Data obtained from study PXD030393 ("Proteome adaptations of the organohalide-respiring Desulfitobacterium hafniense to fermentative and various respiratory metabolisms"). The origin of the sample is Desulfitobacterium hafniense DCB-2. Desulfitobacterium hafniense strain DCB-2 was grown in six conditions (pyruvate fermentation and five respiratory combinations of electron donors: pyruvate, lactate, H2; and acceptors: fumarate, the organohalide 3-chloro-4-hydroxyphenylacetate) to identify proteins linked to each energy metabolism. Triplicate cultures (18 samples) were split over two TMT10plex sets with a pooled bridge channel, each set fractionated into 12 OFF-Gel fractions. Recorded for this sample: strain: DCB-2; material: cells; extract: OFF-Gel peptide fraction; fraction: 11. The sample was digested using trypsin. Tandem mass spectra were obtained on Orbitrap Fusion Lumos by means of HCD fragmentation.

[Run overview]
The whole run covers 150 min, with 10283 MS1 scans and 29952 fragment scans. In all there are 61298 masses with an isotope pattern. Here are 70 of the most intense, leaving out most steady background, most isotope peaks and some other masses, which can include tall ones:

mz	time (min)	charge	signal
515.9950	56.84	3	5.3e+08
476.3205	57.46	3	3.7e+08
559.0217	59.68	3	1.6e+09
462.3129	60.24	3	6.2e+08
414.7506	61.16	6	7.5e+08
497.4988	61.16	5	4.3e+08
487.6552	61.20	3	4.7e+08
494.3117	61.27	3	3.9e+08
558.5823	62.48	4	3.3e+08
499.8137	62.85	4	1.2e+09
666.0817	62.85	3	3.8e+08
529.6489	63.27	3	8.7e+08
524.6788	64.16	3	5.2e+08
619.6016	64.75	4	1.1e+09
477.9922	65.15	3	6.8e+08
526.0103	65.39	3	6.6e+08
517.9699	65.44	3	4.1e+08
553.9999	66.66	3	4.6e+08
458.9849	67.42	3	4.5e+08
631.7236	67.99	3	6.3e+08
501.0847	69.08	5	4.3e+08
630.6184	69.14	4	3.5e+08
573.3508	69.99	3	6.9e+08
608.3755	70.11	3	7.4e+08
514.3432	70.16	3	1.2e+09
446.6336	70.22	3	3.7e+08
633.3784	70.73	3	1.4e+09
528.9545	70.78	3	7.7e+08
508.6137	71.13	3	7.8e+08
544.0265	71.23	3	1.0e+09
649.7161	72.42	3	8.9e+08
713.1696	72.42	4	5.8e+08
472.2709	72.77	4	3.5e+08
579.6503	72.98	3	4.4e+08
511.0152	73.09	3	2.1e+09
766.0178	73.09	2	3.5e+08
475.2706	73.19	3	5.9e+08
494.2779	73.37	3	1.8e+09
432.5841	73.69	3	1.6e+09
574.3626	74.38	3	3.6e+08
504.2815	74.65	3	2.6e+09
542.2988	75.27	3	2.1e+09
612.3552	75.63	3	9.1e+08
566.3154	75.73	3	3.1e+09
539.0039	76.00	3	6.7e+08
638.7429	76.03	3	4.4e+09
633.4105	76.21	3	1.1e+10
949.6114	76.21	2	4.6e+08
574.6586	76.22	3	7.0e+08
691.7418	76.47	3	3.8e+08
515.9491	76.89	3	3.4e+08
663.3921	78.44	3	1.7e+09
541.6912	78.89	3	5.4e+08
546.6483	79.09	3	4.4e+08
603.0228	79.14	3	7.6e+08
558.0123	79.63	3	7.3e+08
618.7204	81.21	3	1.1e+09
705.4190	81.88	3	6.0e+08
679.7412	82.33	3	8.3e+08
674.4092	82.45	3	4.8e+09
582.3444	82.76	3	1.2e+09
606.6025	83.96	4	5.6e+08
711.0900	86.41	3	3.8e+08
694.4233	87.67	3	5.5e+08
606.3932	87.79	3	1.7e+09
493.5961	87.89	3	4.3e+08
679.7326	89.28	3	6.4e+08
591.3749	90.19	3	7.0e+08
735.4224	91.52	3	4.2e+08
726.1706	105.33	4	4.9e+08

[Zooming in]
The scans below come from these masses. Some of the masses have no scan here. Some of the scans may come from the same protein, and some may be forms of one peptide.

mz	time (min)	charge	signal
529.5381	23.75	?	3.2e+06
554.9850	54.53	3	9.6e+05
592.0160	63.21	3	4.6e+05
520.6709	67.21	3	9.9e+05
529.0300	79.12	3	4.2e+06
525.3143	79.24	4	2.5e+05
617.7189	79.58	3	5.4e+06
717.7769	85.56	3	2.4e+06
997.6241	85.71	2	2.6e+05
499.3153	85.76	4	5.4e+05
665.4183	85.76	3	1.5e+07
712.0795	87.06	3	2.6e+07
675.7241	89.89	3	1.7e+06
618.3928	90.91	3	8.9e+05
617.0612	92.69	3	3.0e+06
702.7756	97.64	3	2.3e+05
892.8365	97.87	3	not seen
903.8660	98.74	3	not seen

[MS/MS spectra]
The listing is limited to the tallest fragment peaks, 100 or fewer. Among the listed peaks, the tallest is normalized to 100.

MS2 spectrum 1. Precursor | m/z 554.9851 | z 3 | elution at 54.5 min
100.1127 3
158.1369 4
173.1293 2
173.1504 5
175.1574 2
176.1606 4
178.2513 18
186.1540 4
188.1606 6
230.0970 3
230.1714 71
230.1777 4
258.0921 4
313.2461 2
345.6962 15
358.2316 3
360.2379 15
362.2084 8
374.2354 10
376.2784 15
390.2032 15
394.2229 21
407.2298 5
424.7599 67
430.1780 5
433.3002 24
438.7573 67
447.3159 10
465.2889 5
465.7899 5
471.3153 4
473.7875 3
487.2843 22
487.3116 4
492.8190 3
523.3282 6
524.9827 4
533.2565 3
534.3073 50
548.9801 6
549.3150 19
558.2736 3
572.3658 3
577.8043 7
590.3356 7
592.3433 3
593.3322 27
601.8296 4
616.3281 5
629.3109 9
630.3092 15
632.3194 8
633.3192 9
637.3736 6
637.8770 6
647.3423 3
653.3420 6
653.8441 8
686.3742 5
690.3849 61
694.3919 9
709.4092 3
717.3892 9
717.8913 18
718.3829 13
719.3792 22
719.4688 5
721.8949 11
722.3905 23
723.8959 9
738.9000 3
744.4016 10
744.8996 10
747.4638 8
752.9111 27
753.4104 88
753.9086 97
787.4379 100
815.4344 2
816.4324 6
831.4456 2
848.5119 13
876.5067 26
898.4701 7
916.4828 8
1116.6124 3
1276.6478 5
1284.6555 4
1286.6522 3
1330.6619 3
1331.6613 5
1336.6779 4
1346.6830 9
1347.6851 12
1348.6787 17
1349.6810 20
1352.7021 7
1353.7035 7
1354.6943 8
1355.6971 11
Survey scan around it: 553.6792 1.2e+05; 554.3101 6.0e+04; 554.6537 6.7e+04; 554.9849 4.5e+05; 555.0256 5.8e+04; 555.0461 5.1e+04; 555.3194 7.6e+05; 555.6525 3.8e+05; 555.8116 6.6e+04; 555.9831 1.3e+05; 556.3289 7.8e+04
Identified fragments: 376.2784 -> y1+ +K[TMT6plex]; 433.3002 -> y2+ +G; 593.3322 -> y3+ +C[Carbamidomethyl]; 690.3849 -> y4+ +P; 345.6962 -> y4++; 787.4379 -> y5+ +P; 394.2229 -> y5++; 916.4828 -> y6+ +E; 637.3736 -> y7++ +K[TMT6plex]; 390.2032 -> b1+ +[TMT6plex]-C[Carbamidomethyl]; 747.4638 -> b2+ +K[TMT6plex]; 374.2354 -> b2++; 876.5067 -> b3+ +E; 438.7573 -> b3++; 487.2843 -> b4++ +P; 898.4701 -> y6-H2O+; 362.2084 -> a1+; 719.4688 -> a2+; 848.5119 -> a3+; 548.9801 -> precursor-H2O+++; 230.1714 -> whole tag; 637.8770 -> y7++ iso1
Peptide matches:
1. [TMT6plex]-C[Carbamidomethyl]K[TMT6plex]EPPC[Carbamidomethyl]GK[TMT6plex]: secure

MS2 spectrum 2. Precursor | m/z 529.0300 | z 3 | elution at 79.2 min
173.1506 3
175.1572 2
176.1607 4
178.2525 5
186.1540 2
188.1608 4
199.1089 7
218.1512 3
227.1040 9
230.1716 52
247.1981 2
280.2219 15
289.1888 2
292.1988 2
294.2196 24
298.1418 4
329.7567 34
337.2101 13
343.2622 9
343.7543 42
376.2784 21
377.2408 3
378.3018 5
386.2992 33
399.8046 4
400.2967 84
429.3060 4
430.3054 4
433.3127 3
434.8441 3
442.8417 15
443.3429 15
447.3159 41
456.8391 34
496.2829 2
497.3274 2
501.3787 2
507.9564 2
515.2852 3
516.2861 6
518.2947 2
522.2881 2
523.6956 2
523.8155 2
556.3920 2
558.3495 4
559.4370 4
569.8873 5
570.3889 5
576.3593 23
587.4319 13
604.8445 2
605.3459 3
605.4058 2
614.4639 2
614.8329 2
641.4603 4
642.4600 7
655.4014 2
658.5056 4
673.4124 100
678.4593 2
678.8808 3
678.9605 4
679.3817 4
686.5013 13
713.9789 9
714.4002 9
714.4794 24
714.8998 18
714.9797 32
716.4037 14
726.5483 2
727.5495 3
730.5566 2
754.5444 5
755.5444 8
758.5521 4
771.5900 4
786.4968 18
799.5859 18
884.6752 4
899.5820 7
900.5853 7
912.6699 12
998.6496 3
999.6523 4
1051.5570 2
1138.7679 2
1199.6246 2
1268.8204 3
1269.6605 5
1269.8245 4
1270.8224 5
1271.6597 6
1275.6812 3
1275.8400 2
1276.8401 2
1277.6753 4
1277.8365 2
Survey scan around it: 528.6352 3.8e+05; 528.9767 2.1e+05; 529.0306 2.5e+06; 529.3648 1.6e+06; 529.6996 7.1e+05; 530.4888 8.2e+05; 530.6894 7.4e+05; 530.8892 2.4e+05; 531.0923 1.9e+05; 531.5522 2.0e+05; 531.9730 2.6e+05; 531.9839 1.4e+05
Identified fragments: 376.2784 -> y1+ +K[TMT6plex]; 447.3159 -> y2+ +A; 576.3593 -> y3+ +E; 673.4124 -> y4+ +P; 337.2101 -> y4++; 786.4968 -> y5+ +L; 899.5820 -> y6+ +L; 998.6496 -> y7+ +V; 587.4319 -> b1+ +[TMT6plex]-K[TMT6plex]; 294.2196 -> b1++; 686.5013 -> b2+ +V; 343.7543 -> b2++; 799.5859 -> b3+ +L; 400.2967 -> b3++; 912.6699 -> b4+ +L; 456.8391 -> b4++; 1138.7679 -> b6+ +PE; 569.8873 -> b6++; 605.4058 -> b7++ +A; 429.3060 -> y2-H2O+; 558.3495 -> y3-H2O+; 655.4014 -> y4-H2O+; 559.4370 -> a1+; 658.5056 -> a2+; 771.5900 -> a3+; 884.6752 -> a4+; 199.1089 -> internal-PE-CO; 227.1040 -> internal-PE; 298.1418 -> internal-PEA; 230.1716 -> whole tag; 570.3889 -> b6++ iso1; 900.5853 -> y6+ iso1; 999.6523 -> y7+ iso1
Peptide matches:
1. [TMT6plex]-K[TMT6plex]VLLPEAK[TMT6plex]: secure

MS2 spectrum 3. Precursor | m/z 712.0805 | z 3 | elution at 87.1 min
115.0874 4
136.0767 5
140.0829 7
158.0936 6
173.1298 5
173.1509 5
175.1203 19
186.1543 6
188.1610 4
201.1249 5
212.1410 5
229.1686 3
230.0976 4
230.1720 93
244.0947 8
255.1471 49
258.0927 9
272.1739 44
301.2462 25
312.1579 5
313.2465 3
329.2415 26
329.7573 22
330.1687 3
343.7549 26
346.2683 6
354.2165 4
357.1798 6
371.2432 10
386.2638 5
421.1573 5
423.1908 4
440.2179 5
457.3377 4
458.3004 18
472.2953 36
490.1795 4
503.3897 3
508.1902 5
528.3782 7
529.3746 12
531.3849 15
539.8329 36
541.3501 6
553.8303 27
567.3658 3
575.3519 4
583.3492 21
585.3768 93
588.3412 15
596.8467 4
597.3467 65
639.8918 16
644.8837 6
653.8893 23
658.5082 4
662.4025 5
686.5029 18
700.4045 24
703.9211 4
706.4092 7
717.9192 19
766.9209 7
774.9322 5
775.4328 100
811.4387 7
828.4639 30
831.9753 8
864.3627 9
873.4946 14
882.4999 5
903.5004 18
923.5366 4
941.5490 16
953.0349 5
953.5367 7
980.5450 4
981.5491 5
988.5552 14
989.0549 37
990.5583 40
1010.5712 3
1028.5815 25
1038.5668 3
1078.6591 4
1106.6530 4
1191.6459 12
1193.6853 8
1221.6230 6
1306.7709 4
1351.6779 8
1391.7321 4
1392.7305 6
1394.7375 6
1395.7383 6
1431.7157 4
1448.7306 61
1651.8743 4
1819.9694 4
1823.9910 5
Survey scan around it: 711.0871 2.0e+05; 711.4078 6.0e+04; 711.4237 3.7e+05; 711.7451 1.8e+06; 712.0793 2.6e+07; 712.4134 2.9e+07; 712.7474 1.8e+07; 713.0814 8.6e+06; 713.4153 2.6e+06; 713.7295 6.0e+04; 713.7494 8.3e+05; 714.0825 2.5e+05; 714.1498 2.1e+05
Identified fragments: 175.1203 -> y1+ +R; 272.1739 -> y2+ +P; 371.2432 -> y3+ +V; 472.2953 -> y4+ +T; 585.3768 -> y5+ +I; 700.4045 -> y6+ +D; 828.4639 -> y7+ +Q; 941.5490 -> y8+ +I; 1028.5815 -> y9+ +S; 1191.6459 -> y10+ +Y; 1351.6779 -> y11+ +C[Carbamidomethyl]; 1448.7306 -> y12+ +P; 903.5004 -> y13++ +K[TMT6plex]; 329.2415 -> b1+ +[TMT6plex]-V; 686.5029 -> b2+ +K[TMT6plex]; 343.7549 -> b2++; 1106.6530 -> b5+ +PC[Carbamidomethyl]Y; 553.8303 -> b5++; 1193.6853 -> b6+ +S; 597.3467 -> b6++; 1306.7709 -> b7+ +I; 653.8893 -> b7++; 717.9192 -> b8++ +Q; 775.4328 -> b9++ +D; 831.9753 -> b10++ +I; 882.4999 -> b11++ +T; 158.0936 -> y1-NH3+; 255.1471 -> y2-NH3+; 354.2165 -> y3-NH3+; 567.3658 -> y5-H2O+; 811.4387 -> y7-NH3+; 923.5366 -> y8-H2O+; 1010.5712 -> y9-H2O+; 1431.7157 -> y12-NH3+; 588.3412 -> b6-H2O++; 644.8837 -> b7-H2O++; 766.9209 -> b9-NH3++; 873.4946 -> b11-H2O++; 301.2462 -> a1+; 658.5082 -> a2+; 1078.6591 -> a5+; 706.4092 -> precursor-NH3+++; 173.1298 -> internal-SI-CO; 201.1249 -> internal-SI; 230.0976 -> internal-PC[Carbamidomethyl]-CO; 244.0947 -> internal-QD; 258.0927 -> internal-PC[Carbamidomethyl]; 312.1579 -> internal-DIT-H2O; 330.1687 -> internal-DIT; 357.1798 -> internal-IQD; 421.1573 -> internal-PC[Carbamidomethyl]Y; 508.1902 -> internal-PC[Carbamidomethyl]YS; 136.0767 -> immonium Y; 230.1720 -> whole tag
Peptide matches:
1. [TMT6plex]-VK[TMT6plex]PC[Carbamidomethyl]YSIQDITVPR: secure

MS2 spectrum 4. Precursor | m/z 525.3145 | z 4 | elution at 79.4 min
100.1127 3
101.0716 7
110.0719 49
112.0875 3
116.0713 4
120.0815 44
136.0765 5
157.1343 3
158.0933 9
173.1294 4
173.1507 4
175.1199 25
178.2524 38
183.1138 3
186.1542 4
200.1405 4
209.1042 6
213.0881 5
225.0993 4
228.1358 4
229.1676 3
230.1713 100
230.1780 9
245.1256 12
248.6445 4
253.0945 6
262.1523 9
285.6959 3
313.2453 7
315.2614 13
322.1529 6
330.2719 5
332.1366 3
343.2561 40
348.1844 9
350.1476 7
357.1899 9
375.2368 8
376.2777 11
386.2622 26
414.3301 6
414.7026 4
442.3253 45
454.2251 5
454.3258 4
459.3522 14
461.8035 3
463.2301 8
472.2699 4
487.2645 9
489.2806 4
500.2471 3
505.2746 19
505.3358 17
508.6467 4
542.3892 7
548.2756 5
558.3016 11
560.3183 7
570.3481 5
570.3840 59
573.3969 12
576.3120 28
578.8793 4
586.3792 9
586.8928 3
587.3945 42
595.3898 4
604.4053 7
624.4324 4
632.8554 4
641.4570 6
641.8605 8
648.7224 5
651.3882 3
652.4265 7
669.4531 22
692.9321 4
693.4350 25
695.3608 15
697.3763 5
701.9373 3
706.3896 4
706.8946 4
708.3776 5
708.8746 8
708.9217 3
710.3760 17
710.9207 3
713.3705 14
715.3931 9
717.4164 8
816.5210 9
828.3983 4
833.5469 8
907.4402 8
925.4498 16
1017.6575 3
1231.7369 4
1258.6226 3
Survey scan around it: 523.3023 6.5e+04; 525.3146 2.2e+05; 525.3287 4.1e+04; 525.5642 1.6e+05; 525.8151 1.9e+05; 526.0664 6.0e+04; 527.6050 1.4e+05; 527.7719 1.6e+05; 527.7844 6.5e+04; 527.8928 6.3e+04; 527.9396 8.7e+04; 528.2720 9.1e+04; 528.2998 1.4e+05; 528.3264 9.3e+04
Identified fragments: nothing assigned
Peptide matches: none found

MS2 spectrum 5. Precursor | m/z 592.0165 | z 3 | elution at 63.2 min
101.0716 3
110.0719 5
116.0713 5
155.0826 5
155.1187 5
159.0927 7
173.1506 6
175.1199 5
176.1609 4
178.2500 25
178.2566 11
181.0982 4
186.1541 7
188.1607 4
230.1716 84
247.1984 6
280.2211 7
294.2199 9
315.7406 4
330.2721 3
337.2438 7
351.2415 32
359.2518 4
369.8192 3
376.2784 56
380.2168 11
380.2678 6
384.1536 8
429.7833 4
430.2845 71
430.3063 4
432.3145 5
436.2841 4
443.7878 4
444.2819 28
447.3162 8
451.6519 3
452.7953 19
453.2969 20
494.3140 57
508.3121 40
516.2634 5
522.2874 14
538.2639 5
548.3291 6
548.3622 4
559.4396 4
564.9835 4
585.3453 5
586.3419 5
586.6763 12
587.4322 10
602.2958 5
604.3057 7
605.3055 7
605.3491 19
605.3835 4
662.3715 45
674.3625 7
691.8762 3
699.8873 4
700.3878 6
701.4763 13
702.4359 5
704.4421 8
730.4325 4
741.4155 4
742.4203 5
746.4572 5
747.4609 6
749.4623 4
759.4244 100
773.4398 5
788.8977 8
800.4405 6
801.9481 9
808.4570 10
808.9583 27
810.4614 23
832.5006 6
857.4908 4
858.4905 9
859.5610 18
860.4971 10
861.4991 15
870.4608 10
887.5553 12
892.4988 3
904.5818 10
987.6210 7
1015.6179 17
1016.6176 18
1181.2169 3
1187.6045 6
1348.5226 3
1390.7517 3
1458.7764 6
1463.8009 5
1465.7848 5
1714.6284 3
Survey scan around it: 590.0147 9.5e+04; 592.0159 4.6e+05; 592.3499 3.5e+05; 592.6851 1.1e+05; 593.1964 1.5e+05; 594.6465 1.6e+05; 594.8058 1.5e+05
Identified fragments: 376.2784 -> y1+ +K[TMT6plex]; 548.3291 -> y3+ +GD; 605.3491 -> y4+ +G; 662.3715 -> y5+ +G; 759.4244 -> y6+ +P; 380.2168 -> y6++; 1187.6045 -> y9+ +NWQ; 587.4322 -> b1+ +[TMT6plex]-K[TMT6plex]; 294.2199 -> b1++; 701.4763 -> b2+ +N; 351.2415 -> b2++; 887.5553 -> b3+ +W; 444.2819 -> b3++; 1015.6179 -> b4+ +Q; 508.3121 -> b4++; 585.3453 -> b6++ +PG; 699.8873 -> b9++ +GGD; 359.2518 -> y1-NH3+; 741.4155 -> y6-H2O+; 870.4608 -> y7-NH3+; 559.4396 -> a1+; 859.5610 -> a3+; 987.6210 -> a4+; 586.3419 -> precursor-NH3+++; 384.1536 -> internal-PGGGD; 101.0716 -> immonium Q; 159.0927 -> immonium W; 230.1716 -> whole tag; 700.3878 -> b9++ iso1; 1016.6176 -> b4+ iso1
Peptide matches:
1. [TMT6plex]-K[TMT6plex]NWQPGGGDK[TMT6plex]: secure

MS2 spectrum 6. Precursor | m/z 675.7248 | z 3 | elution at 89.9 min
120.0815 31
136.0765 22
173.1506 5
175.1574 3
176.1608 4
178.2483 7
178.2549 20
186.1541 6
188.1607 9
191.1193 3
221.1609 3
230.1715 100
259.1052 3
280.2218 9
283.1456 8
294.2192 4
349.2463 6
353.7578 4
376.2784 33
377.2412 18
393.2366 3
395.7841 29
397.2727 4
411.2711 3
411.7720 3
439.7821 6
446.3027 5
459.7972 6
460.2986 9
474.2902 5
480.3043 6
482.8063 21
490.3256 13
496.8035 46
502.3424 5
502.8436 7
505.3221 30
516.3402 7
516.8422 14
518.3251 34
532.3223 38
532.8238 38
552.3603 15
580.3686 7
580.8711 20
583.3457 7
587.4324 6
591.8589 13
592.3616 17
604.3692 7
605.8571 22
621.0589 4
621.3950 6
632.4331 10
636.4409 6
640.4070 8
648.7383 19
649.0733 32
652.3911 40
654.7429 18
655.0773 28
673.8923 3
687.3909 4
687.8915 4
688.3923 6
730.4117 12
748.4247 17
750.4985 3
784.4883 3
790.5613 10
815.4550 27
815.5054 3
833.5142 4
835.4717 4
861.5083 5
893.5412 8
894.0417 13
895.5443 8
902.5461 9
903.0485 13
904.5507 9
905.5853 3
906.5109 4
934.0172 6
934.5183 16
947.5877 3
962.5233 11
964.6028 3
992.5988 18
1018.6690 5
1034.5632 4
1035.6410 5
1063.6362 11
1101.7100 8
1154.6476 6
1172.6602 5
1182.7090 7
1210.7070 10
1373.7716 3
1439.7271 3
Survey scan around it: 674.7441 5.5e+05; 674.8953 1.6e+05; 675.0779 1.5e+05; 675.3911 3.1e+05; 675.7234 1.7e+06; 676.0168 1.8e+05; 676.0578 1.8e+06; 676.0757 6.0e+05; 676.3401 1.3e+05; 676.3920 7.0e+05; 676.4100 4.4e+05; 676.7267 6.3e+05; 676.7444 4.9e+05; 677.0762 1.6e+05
Identified fragments: 376.2784 -> y1+ +K[TMT6plex]; 505.3221 -> y2+ +E; 652.3911 -> y3+ +F; 815.4550 -> y4+ +Y; 962.5233 -> y5+ +F; 587.4324 -> b1+ +[TMT6plex]-K[TMT6plex]; 294.2192 -> b1++; 411.2711 -> b3++ +FS; 439.7821 -> b4++ +G; 992.5988 -> b5+ +N; 496.8035 -> b5++; 1063.6362 -> b6+ +A; 532.3223 -> b6++; 1210.7070 -> b7+ +F; 605.8571 -> b7++; 1373.7716 -> b8+ +Y; 687.3909 -> b8++; 964.6028 -> a5+; 1035.6410 -> a6+; 1182.7090 -> a7+; 259.1052 -> internal-SGN; 120.0815 -> immonium F; 136.0765 -> immonium Y; 230.1715 -> whole tag; 411.7720 -> b3++ iso1; 532.8238 -> b6++ iso1; 687.8915 -> b8++ iso1; 688.3923 -> b8++ iso2
Peptide matches:
1. [TMT6plex]-K[TMT6plex]FSGNAFYFEK[TMT6plex]: secure

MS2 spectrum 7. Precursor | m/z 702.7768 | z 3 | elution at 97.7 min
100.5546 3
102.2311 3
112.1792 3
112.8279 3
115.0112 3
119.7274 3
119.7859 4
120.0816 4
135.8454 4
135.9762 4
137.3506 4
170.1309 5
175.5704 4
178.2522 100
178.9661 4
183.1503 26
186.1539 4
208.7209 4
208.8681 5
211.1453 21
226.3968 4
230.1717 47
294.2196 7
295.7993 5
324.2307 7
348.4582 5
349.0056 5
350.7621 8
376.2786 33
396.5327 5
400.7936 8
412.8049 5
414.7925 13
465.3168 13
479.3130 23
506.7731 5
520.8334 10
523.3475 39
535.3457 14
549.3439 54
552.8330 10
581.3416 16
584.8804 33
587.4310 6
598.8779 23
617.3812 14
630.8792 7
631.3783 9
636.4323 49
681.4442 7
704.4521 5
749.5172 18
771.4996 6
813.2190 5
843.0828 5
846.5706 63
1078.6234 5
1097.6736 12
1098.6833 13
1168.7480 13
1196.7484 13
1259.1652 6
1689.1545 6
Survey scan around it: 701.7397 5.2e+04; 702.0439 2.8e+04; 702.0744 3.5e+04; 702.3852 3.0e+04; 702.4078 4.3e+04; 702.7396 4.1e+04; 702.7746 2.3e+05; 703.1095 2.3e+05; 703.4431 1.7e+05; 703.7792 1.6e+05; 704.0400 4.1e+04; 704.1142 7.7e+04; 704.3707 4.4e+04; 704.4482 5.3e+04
Identified fragments: 376.2786 -> y1+ +K[TMT6plex]; 523.3475 -> y2+ +F; 636.4323 -> y3+ +L; 749.5172 -> y4+ +I; 846.5706 -> y5+ +P; 587.4310 -> b1+ +[TMT6plex]-K[TMT6plex]; 294.2196 -> b1++; 350.7621 -> b2++ +L; 414.7925 -> b3++ +Q; 479.3130 -> b4++ +E; 552.8330 -> b5++ +M[Oxidation]; 581.3416 -> b6++ +G; 630.8792 -> b7++ +V; 1097.6736 -> b6-CH4SO+; 1196.7484 -> b7-CH4SO+; 681.4442 -> precursor-CH4SO+++; 324.2307 -> internal-PIL; 120.0816 -> immonium F; 230.1717 -> whole tag; 631.3783 -> b7++ iso1; 1098.6833 -> b6-CH4SO+ iso1
Peptide matches:
1. [TMT6plex]-K[TMT6plex]LQEM[Oxidation]GVPILFK[TMT6plex]: secure

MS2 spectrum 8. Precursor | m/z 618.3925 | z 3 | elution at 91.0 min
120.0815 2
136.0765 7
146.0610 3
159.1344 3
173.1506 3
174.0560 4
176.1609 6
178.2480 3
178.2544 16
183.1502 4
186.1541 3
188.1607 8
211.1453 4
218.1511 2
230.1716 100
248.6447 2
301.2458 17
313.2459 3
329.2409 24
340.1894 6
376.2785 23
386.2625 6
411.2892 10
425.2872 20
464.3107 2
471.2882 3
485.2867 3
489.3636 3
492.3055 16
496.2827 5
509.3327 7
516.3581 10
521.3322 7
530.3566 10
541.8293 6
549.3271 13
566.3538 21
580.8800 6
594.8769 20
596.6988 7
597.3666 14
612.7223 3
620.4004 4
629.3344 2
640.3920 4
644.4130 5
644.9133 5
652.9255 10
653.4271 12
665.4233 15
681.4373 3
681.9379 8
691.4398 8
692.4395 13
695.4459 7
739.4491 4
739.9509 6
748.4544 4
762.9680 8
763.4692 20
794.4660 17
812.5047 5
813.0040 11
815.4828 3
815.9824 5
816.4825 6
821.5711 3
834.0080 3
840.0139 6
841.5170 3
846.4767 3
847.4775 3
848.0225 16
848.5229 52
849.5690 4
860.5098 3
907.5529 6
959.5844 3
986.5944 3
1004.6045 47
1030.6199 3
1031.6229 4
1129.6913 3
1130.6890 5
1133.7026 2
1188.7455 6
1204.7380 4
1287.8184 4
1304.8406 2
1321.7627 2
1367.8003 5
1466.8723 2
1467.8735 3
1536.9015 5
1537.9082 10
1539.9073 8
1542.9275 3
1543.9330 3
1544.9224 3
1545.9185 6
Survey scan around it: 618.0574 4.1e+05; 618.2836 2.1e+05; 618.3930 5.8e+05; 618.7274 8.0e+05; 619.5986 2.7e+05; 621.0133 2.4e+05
Identified fragments: 376.2785 -> y1+ +K[TMT6plex]; 566.3538 -> y2+ +W[Trp->Kynurenin]; 665.4233 -> y3+ +V; 794.4660 -> y4+ +E; 907.5529 -> y5+ +I; 1004.6045 -> y6+ +P; 681.4373 -> y7++ +K[TMT6plex]; 762.9680 -> y8++ +Y; 329.2409 -> b1+ +[TMT6plex]-V; 492.3055 -> b2+ +Y; 849.5690 -> b3+ +K[TMT6plex]; 425.2872 -> b3++; 530.3566 -> b5++ +PI; 1188.7455 -> b6+ +E; 594.8769 -> b6++; 1287.8184 -> b7+ +V; 644.4130 -> b7++; 739.4491 -> b8++ +W[Trp->Kynurenin]; 549.3271 -> y2-NH3+; 986.5944 -> y6-H2O+; 301.2458 -> a1+; 464.3107 -> a2+; 821.5711 -> a3+; 612.7223 -> precursor-NH3+++; 340.1894 -> internal-PIE; 629.3344 -> internal-PIEVW[Trp->Kynurenin]; 136.0765 -> immonium Y; 230.1716 -> whole tag; 644.9133 -> b7++ iso1; 739.9509 -> b8++ iso1
Peptide matches:
1. [TMT6plex]-VYK[TMT6plex]PIEVW[Trp->Kynurenin]K[TMT6plex]: probable

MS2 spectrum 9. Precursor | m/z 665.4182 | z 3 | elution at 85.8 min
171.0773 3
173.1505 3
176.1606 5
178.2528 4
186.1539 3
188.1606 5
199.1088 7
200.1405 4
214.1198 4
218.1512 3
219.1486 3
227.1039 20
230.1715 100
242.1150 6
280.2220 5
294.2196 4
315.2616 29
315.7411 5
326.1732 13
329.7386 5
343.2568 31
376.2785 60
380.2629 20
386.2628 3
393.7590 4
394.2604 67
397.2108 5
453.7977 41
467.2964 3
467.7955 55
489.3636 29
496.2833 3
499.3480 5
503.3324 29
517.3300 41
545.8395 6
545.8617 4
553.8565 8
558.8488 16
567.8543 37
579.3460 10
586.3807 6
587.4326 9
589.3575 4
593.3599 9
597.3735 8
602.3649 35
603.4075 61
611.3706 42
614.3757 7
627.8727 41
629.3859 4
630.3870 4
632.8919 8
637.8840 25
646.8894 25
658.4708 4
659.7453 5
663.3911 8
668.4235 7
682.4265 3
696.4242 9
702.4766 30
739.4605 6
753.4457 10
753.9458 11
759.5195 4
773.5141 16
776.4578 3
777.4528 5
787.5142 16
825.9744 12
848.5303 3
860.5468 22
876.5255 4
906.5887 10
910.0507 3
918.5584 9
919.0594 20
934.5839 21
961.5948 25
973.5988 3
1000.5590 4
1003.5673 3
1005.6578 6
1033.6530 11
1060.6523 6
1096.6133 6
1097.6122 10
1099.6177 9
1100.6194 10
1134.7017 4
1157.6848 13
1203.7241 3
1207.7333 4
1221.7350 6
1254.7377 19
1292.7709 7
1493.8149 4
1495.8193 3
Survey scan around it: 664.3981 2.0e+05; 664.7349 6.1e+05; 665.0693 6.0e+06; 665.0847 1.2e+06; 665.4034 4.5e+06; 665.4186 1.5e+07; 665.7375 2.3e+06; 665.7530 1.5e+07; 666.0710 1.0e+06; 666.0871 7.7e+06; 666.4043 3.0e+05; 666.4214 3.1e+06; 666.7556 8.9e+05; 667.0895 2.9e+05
Identified fragments: 376.2785 -> y1+ +K[TMT6plex]; 489.3636 -> y2+ +I; 603.4075 -> y3+ +N; 702.4766 -> y4+ +V; 773.5141 -> y5+ +A; 860.5468 -> y6+ +S; 961.5948 -> y7+ +T; 1207.7333 -> y9+ +FV; 587.4326 -> b1+ +[TMT6plex]-K[TMT6plex]; 294.2196 -> b1++; 658.4708 -> b2+ +A; 329.7386 -> b2++; 787.5142 -> b3+ +E; 394.2604 -> b3++; 934.5839 -> b4+ +F; 467.7955 -> b4++; 1033.6530 -> b5+ +V; 517.3300 -> b5++; 1134.7017 -> b6+ +T; 567.8543 -> b6++; 1221.7350 -> b7+ +S; 611.3706 -> b7++; 1292.7709 -> b8+ +A; 646.8894 -> b8++; 696.4242 -> b9++ +V; 753.4457 -> b10++ +N; 586.3807 -> y3-NH3+; 558.8488 -> b6-H2O++; 1203.7241 -> b7-H2O+; 602.3649 -> b7-H2O++; 637.8840 -> b8-H2O++; 759.5195 -> a3+; 906.5887 -> a4+; 1005.6578 -> a5+; 659.7453 -> precursor-NH3+++; 214.1198 -> internal-VN; 230.1715 -> whole tag; 753.9458 -> b10++ iso1
Peptide matches:
1. [TMT6plex]-K[TMT6plex]AEFVTSAVNIK[TMT6plex]: secure

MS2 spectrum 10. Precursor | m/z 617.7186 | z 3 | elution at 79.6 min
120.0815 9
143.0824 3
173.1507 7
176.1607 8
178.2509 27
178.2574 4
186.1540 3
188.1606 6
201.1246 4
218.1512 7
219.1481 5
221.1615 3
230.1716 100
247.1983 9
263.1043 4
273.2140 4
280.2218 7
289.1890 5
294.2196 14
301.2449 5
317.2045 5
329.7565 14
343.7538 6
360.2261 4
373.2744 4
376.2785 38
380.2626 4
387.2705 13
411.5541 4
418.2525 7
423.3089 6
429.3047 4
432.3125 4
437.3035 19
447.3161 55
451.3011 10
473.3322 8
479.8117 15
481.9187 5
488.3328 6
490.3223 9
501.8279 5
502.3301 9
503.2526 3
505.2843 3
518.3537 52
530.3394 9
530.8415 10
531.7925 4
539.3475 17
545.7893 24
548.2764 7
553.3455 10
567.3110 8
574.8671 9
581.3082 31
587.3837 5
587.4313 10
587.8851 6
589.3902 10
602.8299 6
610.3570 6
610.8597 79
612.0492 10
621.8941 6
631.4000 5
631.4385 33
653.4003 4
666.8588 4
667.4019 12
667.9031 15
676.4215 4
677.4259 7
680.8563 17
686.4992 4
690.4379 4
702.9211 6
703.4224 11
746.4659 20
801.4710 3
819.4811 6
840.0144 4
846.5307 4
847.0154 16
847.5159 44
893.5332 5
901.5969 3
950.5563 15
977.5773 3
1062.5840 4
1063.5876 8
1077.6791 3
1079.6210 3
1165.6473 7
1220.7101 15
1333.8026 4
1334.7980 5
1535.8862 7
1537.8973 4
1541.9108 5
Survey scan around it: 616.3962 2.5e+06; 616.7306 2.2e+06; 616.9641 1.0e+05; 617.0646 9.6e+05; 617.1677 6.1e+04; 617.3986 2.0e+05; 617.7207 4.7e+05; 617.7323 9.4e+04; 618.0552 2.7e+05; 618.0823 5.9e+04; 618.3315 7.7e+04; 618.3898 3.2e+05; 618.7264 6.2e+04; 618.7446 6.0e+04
Identified fragments: 376.2785 -> y1+ +K[TMT6plex]; 447.3161 -> y2+ +A; 518.3537 -> y3+ +A; 631.4385 -> y4+ +L; 746.4659 -> y5+ +D; 893.5332 -> y6+ +F; 950.5563 -> y7+ +G; 1165.6473 -> y9+ +SQ; 587.4313 -> b1+ +[TMT6plex]-K[TMT6plex]; 294.2196 -> b1++; 686.4992 -> b2+ +V; 343.7538 -> b2++; 387.2705 -> b3++ +S; 901.5969 -> b4+ +Q; 451.3011 -> b4++; 479.8117 -> b5++ +G; 553.3455 -> b6++ +F; 1220.7101 -> b7+ +D; 610.8597 -> b7++; 1333.8026 -> b8+ +L; 667.4019 -> b8++; 702.9211 -> b9++ +A; 429.3047 -> y2-H2O+; 612.0492 -> precursor-NH3+++; 120.0815 -> immonium F; 230.1716 -> whole tag; 667.9031 -> b8++ iso1; 1334.7980 -> b8+ iso1
Peptide matches:
1. [TMT6plex]-K[TMT6plex]VSQGFDLAAK[TMT6plex]: secure

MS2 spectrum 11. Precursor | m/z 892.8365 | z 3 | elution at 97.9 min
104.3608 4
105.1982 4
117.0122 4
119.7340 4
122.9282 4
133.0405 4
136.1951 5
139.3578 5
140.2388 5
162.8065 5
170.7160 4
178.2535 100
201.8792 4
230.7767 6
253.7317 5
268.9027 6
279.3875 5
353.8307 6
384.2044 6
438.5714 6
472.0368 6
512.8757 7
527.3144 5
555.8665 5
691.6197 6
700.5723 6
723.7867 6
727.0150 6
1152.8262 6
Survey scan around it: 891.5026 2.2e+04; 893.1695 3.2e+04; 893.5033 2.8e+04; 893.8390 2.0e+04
Identified fragments: nothing assigned
Peptide matches: unassigned

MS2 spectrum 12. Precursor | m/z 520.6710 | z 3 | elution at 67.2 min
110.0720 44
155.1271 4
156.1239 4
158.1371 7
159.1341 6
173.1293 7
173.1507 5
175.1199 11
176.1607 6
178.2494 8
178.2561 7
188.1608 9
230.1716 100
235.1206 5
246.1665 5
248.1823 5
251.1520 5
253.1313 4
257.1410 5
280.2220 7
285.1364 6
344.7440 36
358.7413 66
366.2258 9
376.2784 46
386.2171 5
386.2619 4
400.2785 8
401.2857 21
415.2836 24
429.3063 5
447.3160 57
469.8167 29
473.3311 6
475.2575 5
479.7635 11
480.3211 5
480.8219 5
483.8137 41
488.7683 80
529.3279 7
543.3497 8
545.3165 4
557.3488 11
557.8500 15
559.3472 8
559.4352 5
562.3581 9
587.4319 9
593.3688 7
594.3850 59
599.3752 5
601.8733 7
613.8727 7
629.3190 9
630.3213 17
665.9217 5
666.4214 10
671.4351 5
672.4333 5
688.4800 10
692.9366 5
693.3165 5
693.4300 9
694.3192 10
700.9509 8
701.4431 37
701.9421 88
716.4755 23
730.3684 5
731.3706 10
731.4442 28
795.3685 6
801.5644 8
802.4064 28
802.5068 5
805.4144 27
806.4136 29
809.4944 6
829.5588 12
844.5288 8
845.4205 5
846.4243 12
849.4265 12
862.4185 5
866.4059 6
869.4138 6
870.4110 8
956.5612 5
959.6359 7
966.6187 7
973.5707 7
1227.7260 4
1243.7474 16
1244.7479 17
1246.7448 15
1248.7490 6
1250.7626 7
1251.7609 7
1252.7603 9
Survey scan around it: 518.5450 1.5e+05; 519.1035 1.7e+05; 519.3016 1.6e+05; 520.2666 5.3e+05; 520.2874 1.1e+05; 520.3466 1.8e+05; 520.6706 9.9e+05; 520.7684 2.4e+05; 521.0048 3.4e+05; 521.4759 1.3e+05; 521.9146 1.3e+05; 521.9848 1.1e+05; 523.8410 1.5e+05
Identified fragments: 376.2784 -> y1+ +K[TMT6plex]; 447.3160 -> y2+ +A; 594.3850 -> y3+ +F; 731.4442 -> y4+ +H; 366.2258 -> y4++; 844.5288 -> y5+ +I; 973.5707 -> y6+ +E; 587.4319 -> b1+ +[TMT6plex]-K[TMT6plex]; 716.4755 -> b2+ +E; 358.7413 -> b2++; 829.5588 -> b3+ +I; 415.2836 -> b3++; 966.6187 -> b4+ +H; 483.8137 -> b4++; 557.3488 -> b5++ +F; 429.3063 -> y2-H2O+; 559.4352 -> a1+; 688.4800 -> a2+; 801.5644 -> a3+; 110.0720 -> immonium H; 230.1716 -> whole tag
Peptide matches:
1. [TMT6plex]-K[TMT6plex]EIHFAK[TMT6plex]: secure

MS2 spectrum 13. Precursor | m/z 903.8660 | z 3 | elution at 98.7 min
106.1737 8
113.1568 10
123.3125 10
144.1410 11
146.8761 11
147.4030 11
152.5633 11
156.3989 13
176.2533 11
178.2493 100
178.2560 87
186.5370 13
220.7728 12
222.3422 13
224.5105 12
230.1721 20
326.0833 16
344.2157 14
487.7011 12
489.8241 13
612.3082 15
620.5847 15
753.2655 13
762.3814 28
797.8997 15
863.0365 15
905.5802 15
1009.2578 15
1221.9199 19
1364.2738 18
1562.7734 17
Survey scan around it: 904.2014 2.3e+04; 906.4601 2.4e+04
Identified fragments: nothing assigned
Peptide matches: none found

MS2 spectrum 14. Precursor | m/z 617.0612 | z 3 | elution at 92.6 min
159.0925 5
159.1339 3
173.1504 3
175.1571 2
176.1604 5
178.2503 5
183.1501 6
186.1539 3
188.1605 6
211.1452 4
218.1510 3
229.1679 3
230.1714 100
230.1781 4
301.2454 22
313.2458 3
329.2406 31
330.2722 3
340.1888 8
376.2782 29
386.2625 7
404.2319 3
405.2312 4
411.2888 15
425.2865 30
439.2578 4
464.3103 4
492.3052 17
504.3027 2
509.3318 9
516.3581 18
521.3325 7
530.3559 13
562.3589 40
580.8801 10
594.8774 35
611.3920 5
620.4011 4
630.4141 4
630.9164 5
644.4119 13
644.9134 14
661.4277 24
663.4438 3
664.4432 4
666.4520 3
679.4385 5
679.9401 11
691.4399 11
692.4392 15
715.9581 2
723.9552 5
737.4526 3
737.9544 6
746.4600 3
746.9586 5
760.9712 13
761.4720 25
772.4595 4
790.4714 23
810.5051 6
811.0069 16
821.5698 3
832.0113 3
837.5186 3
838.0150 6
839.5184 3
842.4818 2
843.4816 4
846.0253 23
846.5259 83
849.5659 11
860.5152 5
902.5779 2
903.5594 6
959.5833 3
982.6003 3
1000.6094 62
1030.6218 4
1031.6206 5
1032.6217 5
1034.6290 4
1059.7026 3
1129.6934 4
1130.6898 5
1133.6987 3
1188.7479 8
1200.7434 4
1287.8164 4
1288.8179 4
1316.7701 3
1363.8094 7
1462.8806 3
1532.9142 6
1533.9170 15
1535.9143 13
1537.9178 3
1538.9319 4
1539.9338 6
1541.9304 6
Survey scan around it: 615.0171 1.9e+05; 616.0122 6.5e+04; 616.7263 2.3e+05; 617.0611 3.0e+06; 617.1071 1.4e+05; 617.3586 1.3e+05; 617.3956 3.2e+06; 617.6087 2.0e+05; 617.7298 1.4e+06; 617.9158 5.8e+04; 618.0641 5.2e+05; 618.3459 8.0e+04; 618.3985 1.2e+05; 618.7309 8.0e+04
Relative to scan 8, the neutral mass is about 3.99 Da lighter. Shared peaks include scan 8's b3+, b3++, b5++, b6+, b6++, b7+, b7++ and y1+. Moved by the same mass, divided by the ion's charge: that scan's b8++ to 737.4526, y2+ to 562.3589, y3+ to 661.4277, y4+ to 790.4714, y5+ to 903.5594.
Identified fragments: 376.2782 -> y1+ +K[TMT6plex]; 562.3589 -> y2+ +W; 661.4277 -> y3+ +V; 790.4714 -> y4+ +E; 903.5594 -> y5+ +I; 1000.6094 -> y6+ +P; 679.4385 -> y7++ +K[TMT6plex]; 760.9712 -> y8++ +Y; 329.2406 -> b1+ +[TMT6plex]-V; 492.3052 -> b2+ +Y; 849.5659 -> b3+ +K[TMT6plex]; 425.2865 -> b3++; 1059.7026 -> b5+ +PI; 530.3559 -> b5++; 1188.7479 -> b6+ +E; 594.8774 -> b6++; 1287.8164 -> b7+ +V; 644.4119 -> b7++; 737.4526 -> b8++ +W; 772.4595 -> y4-H2O+; 982.6003 -> y6-H2O+; 301.2454 -> a1+; 464.3103 -> a2+; 821.5698 -> a3+; 340.1888 -> internal-PIE; 439.2578 -> internal-PIEV; 159.0925 -> immonium W; 230.1714 -> whole tag; 644.9134 -> b7++ iso1; 1288.8179 -> b7+ iso1
Peptide matches:
1. [TMT6plex]-VYK[TMT6plex]PIEVWK[TMT6plex]: secure

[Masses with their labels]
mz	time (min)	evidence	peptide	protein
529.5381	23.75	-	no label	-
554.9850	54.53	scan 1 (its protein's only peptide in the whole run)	[TMT6plex]-C[Carbamidomethyl]K[TMT6plex]EPPC[Carbamidomethyl]GK[TMT6plex]	Cytochrome b561 bacterial/Ni-hydrogenase domain-containing protein (B8FVJ8) (rests on one peptide)
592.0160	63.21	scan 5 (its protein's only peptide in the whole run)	[TMT6plex]-K[TMT6plex]NWQPGGGDK[TMT6plex]	Molybdopterin oxidoreductase (B8FXT6) (rests on one peptide)
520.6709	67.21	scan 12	[TMT6plex]-K[TMT6plex]EIHFAK[TMT6plex]	sbcD
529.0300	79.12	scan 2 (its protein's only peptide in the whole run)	[TMT6plex]-K[TMT6plex]VLLPEAK[TMT6plex]	Binding-protein-dependent transport systems inner membrane component (B8FP13) (rests on one peptide)
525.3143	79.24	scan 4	no label	-
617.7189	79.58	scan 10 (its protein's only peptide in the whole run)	[TMT6plex]-K[TMT6plex]VSQGFDLAAK[TMT6plex]	HI0933 family protein (B8FT24) (rests on one peptide)
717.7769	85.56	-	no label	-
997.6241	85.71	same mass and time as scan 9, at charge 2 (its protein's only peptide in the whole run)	[TMT6plex]-K[TMT6plex]AEFVTSAVNIK[TMT6plex]	engB (rests on one peptide)
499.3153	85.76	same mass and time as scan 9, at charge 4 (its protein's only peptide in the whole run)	[TMT6plex]-K[TMT6plex]AEFVTSAVNIK[TMT6plex]	engB (rests on one peptide)
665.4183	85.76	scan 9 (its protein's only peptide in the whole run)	[TMT6plex]-K[TMT6plex]AEFVTSAVNIK[TMT6plex]	engB (rests on one peptide)
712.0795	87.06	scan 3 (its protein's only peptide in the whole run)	[TMT6plex]-VK[TMT6plex]PC[Carbamidomethyl]YSIQDITVPR	D-lactate dehydrogenase (Cytochrome) (B8FVI5) (rests on one peptide)
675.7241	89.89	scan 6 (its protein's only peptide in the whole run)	[TMT6plex]-K[TMT6plex]FSGNAFYFEK[TMT6plex]	lipoate--protein ligase (B8FYJ4) (rests on one peptide)
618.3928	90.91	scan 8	[TMT6plex]-VYK[TMT6plex]PIEVW[Trp->Kynurenin]K[TMT6plex]	sbcD
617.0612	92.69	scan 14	[TMT6plex]-VYK[TMT6plex]PIEVWK[TMT6plex]	sbcD
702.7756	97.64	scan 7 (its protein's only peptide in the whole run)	[TMT6plex]-K[TMT6plex]LQEM[Oxidation]GVPILFK[TMT6plex]	Fumarate reductase/succinate dehydrogenase flavoprotein domain protein (B8FUC1) (rests on one peptide)
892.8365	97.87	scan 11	no label	-
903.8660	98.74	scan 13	no label	-

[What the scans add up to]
- Scans 8, 12 and 14: 2 peptides of Nuclease SbcCD subunit D (sbcD, B8FW37). These scans cover residues 262-268 and 290-298 of its 409 residues.